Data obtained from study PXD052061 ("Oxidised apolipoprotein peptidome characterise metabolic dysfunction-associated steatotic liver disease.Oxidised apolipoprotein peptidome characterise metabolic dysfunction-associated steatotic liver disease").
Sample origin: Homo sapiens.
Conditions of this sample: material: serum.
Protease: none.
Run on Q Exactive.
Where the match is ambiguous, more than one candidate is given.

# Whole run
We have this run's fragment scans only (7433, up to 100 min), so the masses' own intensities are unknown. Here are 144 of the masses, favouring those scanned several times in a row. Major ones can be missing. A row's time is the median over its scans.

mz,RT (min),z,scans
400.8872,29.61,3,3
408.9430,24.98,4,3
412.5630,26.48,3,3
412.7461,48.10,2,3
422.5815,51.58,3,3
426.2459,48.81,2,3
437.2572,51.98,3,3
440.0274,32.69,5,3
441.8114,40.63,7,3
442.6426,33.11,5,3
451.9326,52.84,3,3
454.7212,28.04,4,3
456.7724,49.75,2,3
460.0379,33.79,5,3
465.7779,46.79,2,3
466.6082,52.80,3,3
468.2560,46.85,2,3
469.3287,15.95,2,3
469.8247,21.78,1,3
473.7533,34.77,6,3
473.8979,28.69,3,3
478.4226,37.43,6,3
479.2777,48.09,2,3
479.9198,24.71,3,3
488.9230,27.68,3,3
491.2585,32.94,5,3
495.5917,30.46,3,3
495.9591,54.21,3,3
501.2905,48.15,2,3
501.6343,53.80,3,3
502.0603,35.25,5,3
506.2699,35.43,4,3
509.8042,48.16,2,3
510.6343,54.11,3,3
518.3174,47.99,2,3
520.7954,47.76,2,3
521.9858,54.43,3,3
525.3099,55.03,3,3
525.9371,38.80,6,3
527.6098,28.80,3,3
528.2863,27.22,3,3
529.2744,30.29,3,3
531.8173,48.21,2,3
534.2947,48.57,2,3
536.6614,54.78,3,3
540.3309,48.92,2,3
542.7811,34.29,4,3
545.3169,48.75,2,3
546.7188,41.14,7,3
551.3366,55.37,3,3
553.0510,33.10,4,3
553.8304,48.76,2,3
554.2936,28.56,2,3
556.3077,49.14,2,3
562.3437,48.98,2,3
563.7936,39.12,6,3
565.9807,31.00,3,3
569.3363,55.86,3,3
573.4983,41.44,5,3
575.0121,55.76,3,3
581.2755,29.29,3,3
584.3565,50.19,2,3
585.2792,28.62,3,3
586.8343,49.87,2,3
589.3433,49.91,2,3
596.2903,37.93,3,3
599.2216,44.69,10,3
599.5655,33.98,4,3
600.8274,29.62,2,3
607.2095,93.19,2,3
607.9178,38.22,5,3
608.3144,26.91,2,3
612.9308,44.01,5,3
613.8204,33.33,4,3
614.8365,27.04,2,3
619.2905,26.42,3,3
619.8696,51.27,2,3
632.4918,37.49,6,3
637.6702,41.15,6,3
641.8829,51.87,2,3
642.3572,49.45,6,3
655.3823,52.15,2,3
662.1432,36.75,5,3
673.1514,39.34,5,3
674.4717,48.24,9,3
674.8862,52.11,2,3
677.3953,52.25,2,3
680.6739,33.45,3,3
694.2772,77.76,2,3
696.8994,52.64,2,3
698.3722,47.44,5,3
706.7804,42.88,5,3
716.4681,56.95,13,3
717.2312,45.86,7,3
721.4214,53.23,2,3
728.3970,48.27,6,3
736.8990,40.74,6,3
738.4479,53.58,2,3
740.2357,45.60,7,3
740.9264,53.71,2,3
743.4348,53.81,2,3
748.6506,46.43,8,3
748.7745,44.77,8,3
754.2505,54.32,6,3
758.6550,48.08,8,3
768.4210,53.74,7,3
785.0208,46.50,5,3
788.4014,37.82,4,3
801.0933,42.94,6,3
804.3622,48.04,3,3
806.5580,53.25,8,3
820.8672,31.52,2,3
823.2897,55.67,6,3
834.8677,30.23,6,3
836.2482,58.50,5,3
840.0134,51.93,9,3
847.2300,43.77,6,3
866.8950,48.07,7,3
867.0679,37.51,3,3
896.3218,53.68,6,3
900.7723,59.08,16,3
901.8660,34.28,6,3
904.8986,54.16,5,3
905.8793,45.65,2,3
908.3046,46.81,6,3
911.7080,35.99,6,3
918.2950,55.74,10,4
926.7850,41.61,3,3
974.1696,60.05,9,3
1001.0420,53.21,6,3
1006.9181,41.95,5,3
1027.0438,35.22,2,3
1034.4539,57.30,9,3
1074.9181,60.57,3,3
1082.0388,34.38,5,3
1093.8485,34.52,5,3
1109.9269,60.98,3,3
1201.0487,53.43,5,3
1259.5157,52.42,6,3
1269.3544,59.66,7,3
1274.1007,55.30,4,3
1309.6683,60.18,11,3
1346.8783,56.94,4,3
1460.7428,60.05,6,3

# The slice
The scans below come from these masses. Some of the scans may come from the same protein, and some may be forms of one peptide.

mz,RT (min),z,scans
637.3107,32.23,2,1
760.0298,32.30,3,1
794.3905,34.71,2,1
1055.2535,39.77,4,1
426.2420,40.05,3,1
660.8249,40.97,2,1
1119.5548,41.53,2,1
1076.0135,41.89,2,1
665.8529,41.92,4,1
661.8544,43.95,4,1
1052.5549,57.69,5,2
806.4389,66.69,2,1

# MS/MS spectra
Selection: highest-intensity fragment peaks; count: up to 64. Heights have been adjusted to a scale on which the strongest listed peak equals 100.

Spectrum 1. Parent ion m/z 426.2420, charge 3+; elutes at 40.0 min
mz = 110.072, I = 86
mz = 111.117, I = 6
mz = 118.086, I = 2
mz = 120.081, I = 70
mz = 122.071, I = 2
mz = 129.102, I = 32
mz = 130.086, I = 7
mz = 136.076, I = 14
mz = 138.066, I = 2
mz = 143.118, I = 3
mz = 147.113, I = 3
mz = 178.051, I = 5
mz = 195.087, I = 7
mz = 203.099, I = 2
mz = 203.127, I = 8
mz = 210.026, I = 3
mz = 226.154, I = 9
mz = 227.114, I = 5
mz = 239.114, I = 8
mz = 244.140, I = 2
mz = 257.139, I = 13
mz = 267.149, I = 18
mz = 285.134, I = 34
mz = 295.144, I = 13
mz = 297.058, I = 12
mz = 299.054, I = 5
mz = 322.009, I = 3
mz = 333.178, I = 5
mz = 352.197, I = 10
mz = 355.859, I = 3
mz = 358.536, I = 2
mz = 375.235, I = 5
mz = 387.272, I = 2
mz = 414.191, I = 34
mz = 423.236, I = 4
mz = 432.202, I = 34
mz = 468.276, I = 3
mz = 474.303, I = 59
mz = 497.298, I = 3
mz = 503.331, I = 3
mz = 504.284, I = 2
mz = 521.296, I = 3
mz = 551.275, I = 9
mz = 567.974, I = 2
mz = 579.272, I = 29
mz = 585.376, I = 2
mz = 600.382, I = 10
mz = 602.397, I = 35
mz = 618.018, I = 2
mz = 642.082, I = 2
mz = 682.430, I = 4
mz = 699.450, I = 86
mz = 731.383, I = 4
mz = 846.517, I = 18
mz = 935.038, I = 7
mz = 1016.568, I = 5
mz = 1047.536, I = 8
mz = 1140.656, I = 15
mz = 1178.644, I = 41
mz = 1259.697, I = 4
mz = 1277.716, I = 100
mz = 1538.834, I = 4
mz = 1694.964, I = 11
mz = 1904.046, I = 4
Matched peaks: none made
Interpretation: no confident match

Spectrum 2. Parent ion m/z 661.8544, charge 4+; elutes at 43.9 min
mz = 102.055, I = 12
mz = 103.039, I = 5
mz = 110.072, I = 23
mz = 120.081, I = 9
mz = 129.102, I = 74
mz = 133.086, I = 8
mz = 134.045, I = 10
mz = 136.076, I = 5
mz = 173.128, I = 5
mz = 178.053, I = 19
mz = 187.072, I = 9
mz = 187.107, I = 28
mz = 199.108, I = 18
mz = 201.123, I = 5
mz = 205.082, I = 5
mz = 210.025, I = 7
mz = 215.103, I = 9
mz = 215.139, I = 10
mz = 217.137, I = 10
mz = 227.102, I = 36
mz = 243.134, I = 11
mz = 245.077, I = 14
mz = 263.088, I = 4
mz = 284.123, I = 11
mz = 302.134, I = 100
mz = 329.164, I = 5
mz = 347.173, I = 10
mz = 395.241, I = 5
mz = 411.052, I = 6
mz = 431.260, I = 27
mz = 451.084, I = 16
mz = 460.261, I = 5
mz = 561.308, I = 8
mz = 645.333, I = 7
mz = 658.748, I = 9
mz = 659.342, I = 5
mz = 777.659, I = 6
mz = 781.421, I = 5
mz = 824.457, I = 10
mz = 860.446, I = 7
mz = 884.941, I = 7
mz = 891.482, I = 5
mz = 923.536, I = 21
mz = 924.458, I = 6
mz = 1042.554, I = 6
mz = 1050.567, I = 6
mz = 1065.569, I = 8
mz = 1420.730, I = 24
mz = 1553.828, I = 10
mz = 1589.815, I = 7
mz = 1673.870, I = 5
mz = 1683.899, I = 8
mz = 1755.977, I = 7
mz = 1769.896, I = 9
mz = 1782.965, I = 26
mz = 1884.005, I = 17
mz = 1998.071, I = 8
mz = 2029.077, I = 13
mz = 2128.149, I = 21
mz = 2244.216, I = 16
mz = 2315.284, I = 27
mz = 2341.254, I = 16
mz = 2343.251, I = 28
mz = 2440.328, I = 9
Matched peaks:
y_2	205.082
y_3	302.134
y_18^2	1042.554
b_3	347.173
b_4	460.261
b_5	561.308
b_8	924.458
b_12	1420.730
b_19	2244.216
b_20	2343.251
b_21	2440.328
y_2-H2O	187.072
y_3-H2O	284.123
b_2-NH3	199.108
b_3-H2O	329.164
a_20	2315.284
imm(E)	102.055
imm(H)	110.072
imm(F)	120.081
Interpretation: SKMLTPEHVFIHPGWKLLEVPEG (prob. 90%)
Source protein: Complement C1s subcomponent (C1S, P09871)

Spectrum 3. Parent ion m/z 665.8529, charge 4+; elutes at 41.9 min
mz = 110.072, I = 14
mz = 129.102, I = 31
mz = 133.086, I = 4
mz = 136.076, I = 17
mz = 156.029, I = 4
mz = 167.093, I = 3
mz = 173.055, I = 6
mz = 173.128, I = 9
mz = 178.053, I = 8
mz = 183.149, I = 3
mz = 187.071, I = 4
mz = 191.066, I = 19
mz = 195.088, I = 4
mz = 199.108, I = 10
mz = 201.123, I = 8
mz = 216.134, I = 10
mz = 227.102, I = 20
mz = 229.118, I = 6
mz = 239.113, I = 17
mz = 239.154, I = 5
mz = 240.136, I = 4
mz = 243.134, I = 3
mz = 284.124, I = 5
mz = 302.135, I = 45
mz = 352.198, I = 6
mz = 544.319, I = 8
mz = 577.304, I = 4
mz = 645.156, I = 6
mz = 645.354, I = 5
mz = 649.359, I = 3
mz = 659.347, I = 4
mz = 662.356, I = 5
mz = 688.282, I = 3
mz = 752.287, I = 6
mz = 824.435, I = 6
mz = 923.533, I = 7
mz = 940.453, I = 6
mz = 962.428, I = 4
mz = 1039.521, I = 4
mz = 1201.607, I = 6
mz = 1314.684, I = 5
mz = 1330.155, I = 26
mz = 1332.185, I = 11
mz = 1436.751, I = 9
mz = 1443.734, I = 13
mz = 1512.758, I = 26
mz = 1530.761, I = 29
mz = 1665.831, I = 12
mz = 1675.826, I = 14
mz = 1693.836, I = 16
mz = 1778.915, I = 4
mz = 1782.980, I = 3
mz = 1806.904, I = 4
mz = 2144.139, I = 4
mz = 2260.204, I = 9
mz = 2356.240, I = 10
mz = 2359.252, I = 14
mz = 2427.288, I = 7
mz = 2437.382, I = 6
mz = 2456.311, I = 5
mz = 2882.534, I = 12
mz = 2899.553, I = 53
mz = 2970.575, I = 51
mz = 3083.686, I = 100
Relative to scan 2, the neutral mass is about 15.99 Da heavier. Recurring here: scan 2's y_3. Shifted by that mass: that scan's b_5 to 577.304, b_8 to 940.453, b_19 to 2260.204, b_20 to 2359.252, b_21 to 2456.311.
Matched peaks:
y_3	302.135
b_2	216.134
b_5	577.304
b_8	940.453
b_9	1039.521
b_19	2260.204
b_20	2359.252
b_21	2456.311
y_2-H2O	187.071
y_3-H2O	284.124
b_2-NH3	199.108
imm(H)	110.072
Interpretation: SKM[Oxidation]LTPEHVFIHPGWKLLEVPEG (prob. 90%)
Source protein: Complement C1s subcomponent (C1S, P09871)

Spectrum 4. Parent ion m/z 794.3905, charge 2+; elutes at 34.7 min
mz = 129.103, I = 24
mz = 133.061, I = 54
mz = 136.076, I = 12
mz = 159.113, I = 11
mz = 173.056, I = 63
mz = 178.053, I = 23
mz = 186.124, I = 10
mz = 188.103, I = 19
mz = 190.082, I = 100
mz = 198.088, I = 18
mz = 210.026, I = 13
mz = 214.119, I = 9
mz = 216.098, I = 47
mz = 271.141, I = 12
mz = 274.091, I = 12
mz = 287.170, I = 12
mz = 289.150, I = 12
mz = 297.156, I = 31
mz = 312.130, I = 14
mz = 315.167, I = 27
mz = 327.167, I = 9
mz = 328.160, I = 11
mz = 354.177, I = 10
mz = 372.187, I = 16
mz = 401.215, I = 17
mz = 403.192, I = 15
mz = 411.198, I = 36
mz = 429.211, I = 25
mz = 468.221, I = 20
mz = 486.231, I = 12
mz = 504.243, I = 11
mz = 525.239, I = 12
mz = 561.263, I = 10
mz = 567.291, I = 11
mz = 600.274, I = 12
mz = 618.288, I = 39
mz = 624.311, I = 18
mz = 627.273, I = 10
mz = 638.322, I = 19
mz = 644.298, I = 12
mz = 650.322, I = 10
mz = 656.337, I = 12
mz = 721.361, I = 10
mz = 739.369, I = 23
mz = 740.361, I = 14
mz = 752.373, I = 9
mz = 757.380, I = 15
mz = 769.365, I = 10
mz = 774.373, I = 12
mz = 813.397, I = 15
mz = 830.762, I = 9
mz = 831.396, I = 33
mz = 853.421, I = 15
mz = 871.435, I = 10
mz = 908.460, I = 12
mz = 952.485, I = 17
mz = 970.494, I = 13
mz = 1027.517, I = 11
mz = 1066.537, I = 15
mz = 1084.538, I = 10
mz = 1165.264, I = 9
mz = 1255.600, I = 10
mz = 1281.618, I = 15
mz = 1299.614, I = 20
Matched peaks:
y_1	133.061
y_2	190.082
y_3	289.150
y_5	403.192
y_6	504.243
y_7	561.263
y_8	618.288
y_10	774.373
y_11	831.396
b_2	216.098
b_3	315.167
b_4	372.187
b_5	429.211
b_8	644.298
b_9	757.380
b_11	871.435
b_12	970.494
b_13	1027.517
b_14	1084.538
b_17	1299.614
y_2-NH3	173.056
y_3-H2O	271.141
y_4-H2O	328.160
y_6-H2O	486.231
y_8-H2O	600.274
y_17-H2O	1255.600
b_2-H2O	198.088
b_3-H2O	297.156
b_4-H2O	354.177
b_5-H2O	411.198
b_8-NH3	627.273
b_9-H2O	739.369
b_9-NH3	740.361
b_11-H2O	853.421
b_12-H2O	952.485
b_14-H2O	1066.537
b_17-H2O	1281.618
a_2	188.103
a_3	287.170
a_5	401.215
int VGG	214.119
Interpretation: NTVGGTGGIGGVGGTGGVGN (prob. 99%)
Source protein: Multimerin-1 (MMRN1, Q13201)

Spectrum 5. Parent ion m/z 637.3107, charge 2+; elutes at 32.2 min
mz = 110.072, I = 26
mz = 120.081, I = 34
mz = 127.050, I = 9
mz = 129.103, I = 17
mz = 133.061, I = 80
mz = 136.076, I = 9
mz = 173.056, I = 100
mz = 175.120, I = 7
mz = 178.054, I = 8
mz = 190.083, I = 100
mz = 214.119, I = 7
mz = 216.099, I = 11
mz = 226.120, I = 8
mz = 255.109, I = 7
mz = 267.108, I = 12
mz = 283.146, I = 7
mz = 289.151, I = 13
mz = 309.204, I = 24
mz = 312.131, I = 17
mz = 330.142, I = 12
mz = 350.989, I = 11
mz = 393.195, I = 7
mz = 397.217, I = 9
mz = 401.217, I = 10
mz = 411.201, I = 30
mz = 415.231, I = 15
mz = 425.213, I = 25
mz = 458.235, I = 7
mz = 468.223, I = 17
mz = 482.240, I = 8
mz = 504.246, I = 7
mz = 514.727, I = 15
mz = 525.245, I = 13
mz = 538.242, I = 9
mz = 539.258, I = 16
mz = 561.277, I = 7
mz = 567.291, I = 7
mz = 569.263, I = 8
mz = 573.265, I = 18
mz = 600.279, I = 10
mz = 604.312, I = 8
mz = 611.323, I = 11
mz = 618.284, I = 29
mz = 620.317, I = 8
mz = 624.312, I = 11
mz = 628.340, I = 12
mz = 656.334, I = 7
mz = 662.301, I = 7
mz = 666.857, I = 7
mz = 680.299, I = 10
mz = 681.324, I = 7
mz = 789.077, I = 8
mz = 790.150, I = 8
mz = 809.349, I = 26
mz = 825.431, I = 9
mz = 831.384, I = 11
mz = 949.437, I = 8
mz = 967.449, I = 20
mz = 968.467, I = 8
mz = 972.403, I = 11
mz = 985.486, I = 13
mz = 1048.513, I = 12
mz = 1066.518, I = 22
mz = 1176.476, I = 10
Relative to scan 4, this peptide measures about 314.16 Da lighter. The peaks in common include that scan's y_1, y_2, y_3, y_6, y_8 and y_11. Shifted by that mass: that scan's b_8 to 330.142 (b_5 here), b_12 to 656.334 (b_9 here).
Matched peaks:
y_1	133.061
y_2	190.083
y_3	289.151
y_6	504.246
y_8	618.284
y_11	831.384
b_3	216.099
b_5	330.142
b_9	656.334
b_14	985.486
y_2-NH3	173.056
y_8-H2O	600.279
b_4-H2O	255.109
b_5-H2O	312.131
b_6-H2O	425.213
b_7-H2O	482.240
b_8-H2O	539.258
b_14-H2O	967.449
b_15-H2O	1066.518
a_9	628.340
int GGV	214.119
Interpretation: GGTGGIGGVGGTGGVGN (prob. 99%)
Source protein: Multimerin-1 (MMRN1, Q13201)

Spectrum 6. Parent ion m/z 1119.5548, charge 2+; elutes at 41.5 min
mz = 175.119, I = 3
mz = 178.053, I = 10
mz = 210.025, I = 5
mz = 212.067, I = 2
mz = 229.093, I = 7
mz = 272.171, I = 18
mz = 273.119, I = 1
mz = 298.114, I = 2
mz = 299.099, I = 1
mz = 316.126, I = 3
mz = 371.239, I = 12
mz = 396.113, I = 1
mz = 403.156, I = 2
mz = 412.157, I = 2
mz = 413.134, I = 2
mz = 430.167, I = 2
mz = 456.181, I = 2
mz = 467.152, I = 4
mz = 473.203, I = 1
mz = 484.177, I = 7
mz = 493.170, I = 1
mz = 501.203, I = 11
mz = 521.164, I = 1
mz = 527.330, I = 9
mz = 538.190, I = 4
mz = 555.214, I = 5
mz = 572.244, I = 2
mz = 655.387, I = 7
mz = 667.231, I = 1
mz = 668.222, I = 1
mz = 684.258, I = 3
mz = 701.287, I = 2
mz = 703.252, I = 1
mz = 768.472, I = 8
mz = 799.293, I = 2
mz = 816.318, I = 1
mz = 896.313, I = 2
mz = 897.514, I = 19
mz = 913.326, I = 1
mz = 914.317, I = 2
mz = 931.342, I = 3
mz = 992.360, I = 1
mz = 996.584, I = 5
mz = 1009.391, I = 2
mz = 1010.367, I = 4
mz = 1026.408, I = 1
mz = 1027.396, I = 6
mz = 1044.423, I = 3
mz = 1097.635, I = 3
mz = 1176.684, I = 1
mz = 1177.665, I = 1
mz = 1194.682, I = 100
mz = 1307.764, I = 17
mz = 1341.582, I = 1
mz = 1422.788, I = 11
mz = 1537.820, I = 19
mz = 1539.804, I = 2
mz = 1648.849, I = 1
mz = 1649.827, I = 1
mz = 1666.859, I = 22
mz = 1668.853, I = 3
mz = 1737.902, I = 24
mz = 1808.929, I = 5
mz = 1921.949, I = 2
Matched peaks:
y_1	175.119
y_2	272.171
y_3	371.239
y_5	527.330
y_6	655.387
y_7	768.472
y_8	897.514
y_9	996.584
y_10	1097.635
y_11	1194.682
y_12	1307.764
y_13	1422.788
y_14	1537.820
y_15	1666.859
y_16	1737.902
y_17	1808.929
b_2	229.093
b_3	316.126
b_4	430.167
b_5	501.203
b_6	572.244
b_7	701.287
b_8	816.318
b_9	931.342
b_10	1044.423
b_13	1341.582
y_11-H2O	1176.684
y_11-NH3	1177.665
y_15-H2O	1648.849
y_15-NH3	1649.827
b_2-NH3	212.067
b_3-H2O	298.114
b_3-NH3	299.099
b_4-H2O	412.157
b_5-NH3	484.177
b_6-NH3	555.214
b_7-NH3	684.258
b_8-NH3	799.293
b_9-H2O	913.326
b_9-NH3	914.317
b_10-H2O	1026.408
b_10-NH3	1027.396
int SNA	273.119
Interpretation: NNSNAAEDDLPTVELQGVVPR (prob. 99%)
Source protein: Coagulation factor XIII A chain (F13A1, P00488)

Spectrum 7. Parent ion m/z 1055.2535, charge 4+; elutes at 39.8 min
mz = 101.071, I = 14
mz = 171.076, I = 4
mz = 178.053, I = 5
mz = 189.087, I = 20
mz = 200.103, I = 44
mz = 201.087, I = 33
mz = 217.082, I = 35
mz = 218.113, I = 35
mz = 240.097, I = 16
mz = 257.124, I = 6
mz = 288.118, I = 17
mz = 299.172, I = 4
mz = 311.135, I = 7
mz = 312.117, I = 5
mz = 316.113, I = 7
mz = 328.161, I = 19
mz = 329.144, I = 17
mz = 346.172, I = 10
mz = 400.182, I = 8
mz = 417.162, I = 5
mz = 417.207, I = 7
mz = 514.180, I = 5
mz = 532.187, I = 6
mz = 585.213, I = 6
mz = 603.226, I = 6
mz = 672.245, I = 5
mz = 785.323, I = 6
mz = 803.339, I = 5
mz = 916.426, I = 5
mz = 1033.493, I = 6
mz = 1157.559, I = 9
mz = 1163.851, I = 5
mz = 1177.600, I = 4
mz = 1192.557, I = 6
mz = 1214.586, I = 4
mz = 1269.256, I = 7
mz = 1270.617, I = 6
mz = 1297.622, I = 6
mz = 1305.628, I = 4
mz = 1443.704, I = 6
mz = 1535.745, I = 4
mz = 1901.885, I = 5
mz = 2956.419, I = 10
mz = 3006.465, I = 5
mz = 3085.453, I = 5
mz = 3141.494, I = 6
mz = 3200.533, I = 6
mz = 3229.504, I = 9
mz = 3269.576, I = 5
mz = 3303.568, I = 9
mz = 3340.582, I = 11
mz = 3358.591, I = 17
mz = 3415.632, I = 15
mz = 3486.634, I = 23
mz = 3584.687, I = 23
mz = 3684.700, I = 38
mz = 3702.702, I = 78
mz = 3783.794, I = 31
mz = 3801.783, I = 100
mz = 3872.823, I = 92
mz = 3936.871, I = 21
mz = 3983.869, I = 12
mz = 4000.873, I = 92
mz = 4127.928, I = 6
Matched peaks: none made
Interpretation: unknown

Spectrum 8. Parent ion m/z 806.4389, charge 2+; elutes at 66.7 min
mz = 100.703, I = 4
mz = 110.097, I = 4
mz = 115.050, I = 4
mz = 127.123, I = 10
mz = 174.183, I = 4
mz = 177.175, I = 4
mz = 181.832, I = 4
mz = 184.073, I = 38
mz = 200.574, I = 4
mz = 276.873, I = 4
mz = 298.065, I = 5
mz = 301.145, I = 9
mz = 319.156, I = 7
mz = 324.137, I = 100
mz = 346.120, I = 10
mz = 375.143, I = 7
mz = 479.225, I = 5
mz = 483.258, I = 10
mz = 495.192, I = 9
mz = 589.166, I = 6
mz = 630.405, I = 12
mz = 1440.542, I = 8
Matched peaks: none made
Interpretation: unknown

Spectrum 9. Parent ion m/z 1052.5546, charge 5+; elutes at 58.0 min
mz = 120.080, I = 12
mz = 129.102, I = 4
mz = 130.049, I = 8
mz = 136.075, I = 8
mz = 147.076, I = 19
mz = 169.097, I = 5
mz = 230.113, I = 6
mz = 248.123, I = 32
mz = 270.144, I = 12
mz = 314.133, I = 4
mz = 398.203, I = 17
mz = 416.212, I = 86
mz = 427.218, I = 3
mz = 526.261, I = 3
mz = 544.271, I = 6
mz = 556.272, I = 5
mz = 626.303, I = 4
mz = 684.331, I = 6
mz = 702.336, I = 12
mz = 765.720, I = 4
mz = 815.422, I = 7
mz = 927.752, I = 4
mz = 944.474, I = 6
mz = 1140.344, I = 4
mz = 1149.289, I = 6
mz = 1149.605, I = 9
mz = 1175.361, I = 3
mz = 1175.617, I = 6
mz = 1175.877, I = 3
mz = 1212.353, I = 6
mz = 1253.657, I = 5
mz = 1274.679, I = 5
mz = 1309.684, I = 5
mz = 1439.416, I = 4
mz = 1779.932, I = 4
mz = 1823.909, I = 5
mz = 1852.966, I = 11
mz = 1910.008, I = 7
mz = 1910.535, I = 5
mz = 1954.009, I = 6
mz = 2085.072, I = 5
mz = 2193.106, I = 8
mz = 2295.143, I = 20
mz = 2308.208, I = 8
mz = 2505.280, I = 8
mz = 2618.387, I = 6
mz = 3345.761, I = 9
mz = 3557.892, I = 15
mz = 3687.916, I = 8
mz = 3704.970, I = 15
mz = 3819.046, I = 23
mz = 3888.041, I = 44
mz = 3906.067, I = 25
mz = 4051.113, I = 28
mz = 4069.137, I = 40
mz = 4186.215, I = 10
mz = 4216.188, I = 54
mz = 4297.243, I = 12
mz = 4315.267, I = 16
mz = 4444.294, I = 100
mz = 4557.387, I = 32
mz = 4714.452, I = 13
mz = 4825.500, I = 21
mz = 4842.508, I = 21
Matched peaks: none made
Interpretation: unidentified

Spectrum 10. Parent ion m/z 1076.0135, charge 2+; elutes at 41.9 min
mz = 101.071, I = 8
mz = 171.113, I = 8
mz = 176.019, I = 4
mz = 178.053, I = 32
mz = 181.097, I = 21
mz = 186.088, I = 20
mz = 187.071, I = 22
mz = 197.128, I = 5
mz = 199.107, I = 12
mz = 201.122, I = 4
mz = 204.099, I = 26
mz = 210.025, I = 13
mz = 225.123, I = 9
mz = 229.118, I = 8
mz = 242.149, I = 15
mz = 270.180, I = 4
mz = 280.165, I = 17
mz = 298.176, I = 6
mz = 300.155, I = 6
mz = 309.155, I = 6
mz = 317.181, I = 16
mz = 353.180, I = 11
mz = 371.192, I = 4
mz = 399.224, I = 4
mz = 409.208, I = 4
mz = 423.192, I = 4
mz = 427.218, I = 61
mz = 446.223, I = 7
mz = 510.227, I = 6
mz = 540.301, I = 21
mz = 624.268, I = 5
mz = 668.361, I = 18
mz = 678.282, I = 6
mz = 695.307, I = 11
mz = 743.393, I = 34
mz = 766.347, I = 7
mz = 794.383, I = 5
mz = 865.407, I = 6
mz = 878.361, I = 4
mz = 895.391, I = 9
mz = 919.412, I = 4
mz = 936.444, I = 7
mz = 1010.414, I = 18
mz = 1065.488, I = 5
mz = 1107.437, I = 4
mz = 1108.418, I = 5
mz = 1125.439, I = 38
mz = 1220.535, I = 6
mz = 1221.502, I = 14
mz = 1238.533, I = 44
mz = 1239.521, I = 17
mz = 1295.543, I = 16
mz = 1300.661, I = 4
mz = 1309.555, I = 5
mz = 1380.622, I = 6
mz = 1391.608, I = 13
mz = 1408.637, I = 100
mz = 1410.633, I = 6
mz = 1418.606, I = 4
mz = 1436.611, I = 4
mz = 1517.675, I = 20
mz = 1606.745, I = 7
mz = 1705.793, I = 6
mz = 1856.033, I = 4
Matched peaks:
y_2	204.099
y_3	317.181
y_4	446.223
y_7	743.393
b_2	171.113
b_8	794.383
b_9	865.407
b_10	936.444
b_11	1065.488
b_13	1295.543
b_14	1408.637
b_16	1606.745
b_17	1705.793
y_2-H2O	186.088
y_2-NH3	187.071
y_3-NH3	300.155
b_10-NH3	919.412
b_14-NH3	1391.608
int PTV-H2O	280.165
int PTV	298.176
int PPN	309.155
int ELQ-H2O	353.180
int ELQ	371.192
int DLPT	427.218
int PPNNS	510.227
int PTVEL	540.301
int PPNNSN	624.268
int PTVELQ	668.361
imm(Q)	101.071
Interpretation: AVPPNNSNAAEDDLPTVELQG (prob. 99%)
Source protein: Coagulation factor XIII A chain (F13A1, P00488)

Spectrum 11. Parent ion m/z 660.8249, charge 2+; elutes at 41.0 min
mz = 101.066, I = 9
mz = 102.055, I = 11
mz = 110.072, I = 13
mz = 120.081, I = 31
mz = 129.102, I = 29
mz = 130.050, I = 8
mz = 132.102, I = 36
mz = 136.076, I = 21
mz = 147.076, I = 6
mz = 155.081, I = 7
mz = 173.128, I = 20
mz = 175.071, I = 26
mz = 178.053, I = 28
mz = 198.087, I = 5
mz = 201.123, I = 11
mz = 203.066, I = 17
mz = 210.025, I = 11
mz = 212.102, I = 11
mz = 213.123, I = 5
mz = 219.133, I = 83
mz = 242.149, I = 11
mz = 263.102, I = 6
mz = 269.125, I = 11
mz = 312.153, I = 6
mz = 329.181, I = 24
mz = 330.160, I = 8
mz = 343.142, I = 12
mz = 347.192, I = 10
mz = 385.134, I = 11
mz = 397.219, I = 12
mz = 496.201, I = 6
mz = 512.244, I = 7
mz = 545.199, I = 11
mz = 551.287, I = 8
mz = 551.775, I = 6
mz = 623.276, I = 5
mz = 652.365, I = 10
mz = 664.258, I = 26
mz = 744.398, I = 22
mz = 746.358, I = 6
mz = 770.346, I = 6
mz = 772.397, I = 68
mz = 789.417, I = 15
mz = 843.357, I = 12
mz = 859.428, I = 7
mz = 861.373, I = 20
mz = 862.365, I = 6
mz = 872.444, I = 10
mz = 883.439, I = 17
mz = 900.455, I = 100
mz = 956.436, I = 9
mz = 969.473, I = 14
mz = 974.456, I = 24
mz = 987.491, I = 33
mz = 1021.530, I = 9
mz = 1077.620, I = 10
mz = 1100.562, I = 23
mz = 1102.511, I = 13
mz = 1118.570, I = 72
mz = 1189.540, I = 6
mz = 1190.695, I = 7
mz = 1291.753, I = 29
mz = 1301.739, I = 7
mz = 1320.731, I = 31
Matched peaks:
y_1	132.102
y_2	219.133
y_3	347.192
y_9	1021.530
b_2	203.066
b_8	861.373
b_9	974.456
b_10	1102.511
b_11	1189.540
y_2-H2O	201.123
y_3-H2O	329.181
y_10-H2O	1100.562
y_10-NH3^2	551.287
b_8-H2O	843.357
b_9-H2O	956.436
a_2	175.071
int PGN	269.125
int PGNK	397.219
int PGNKD	512.244
imm(F)	120.081
Interpretation: DSPGNKDFLQSL (prob. 99%)
Source protein: Alpha-2-antiplasmin (SERPINF2, P08697)

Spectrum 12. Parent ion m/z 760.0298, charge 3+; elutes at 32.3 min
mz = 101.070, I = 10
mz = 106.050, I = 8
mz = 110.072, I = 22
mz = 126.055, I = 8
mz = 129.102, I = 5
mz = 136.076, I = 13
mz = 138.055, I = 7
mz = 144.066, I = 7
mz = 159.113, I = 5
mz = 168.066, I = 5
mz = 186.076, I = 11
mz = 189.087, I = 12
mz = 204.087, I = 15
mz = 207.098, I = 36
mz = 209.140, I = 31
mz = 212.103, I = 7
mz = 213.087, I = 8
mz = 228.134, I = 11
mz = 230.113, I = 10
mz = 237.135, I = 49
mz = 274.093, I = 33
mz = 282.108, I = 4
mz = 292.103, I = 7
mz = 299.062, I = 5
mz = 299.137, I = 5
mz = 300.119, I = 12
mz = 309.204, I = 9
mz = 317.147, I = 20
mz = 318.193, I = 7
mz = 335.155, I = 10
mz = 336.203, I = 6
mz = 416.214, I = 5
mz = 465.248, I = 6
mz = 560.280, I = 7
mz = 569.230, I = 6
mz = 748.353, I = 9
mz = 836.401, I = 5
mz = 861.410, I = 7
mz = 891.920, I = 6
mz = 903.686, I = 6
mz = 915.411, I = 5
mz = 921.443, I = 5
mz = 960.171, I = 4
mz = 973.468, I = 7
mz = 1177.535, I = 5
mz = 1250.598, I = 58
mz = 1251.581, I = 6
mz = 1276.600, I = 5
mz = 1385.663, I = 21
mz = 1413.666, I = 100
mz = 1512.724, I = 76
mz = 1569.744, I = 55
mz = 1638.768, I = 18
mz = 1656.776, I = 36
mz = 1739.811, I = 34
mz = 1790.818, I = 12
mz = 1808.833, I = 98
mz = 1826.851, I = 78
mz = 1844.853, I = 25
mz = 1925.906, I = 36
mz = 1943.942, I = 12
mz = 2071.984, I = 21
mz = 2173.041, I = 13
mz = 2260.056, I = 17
Matched peaks:
y_1	106.050
y_2	207.098
y_3	335.155
b_2	237.135
b_3	336.203
b_4	465.248
b_8	921.443
b_10^2	560.280
b_11	1250.598
b_12	1413.666
b_13	1512.724
b_14	1569.744
b_15	1656.776
b_17	1844.853
b_18	1943.942
b_19	2071.984
b_20	2173.041
y_2-H2O	189.087
y_3-H2O	317.147
y_4-H2O	416.214
y_8-H2O	748.353
b_3-H2O	318.193
b_15-H2O	1638.768
b_16-H2O	1739.811
b_17-H2O	1826.851
b_18-H2O	1925.906
a_2	209.140
a_12	1385.663
int QT-H2O	212.103
int VQ	228.134
int QT	230.113
imm(Q)	101.070
imm(H)	110.072
imm(Y)	136.076
Interpretation: HVVEGNREPTMYVGSTSVQTS (prob. 99%)
Source protein: Complement C1s subcomponent (C1S, P09871)

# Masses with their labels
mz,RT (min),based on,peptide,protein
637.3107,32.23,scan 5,GGTGGIGGVGGTGGVGN,MMRN1
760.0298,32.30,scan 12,HVVEGNREPTMYVGSTSVQTS,C1S
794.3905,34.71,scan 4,NTVGGTGGIGGVGGTGGVGN,MMRN1
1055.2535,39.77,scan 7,unknown,-
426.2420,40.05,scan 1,unknown,-
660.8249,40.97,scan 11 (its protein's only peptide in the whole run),DSPGNKDFLQSL,SERPINF2 (rests on one peptide)
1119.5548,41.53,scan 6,NNSNAAEDDLPTVELQGVVPR,F13A1
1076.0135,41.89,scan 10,AVPPNNSNAAEDDLPTVELQG,F13A1
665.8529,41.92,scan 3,SKM[Oxidation]LTPEHVFIHPGWKLLEVPEG,C1S
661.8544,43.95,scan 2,SKMLTPEHVFIHPGWKLLEVPEG,C1S
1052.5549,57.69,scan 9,unknown,-
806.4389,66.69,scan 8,unknown,-

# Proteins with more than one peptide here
- Scans 2, 3 and 12: 2 peptides of Complement C1s subcomponent (C1S, P09871). These scans cover residues 475-495 and 500-522 of its 688 residues.
- Scans 4 and 5: 2 peptides of Multimerin-1 (MMRN1, Q13201). These scans cover residues 157-176 of its 1228 residues.
- Scans 6 and 10: 2 peptides of Coagulation factor XIII A chain (F13A1, P00488). These scans cover residues 14-38 of its 732 residues.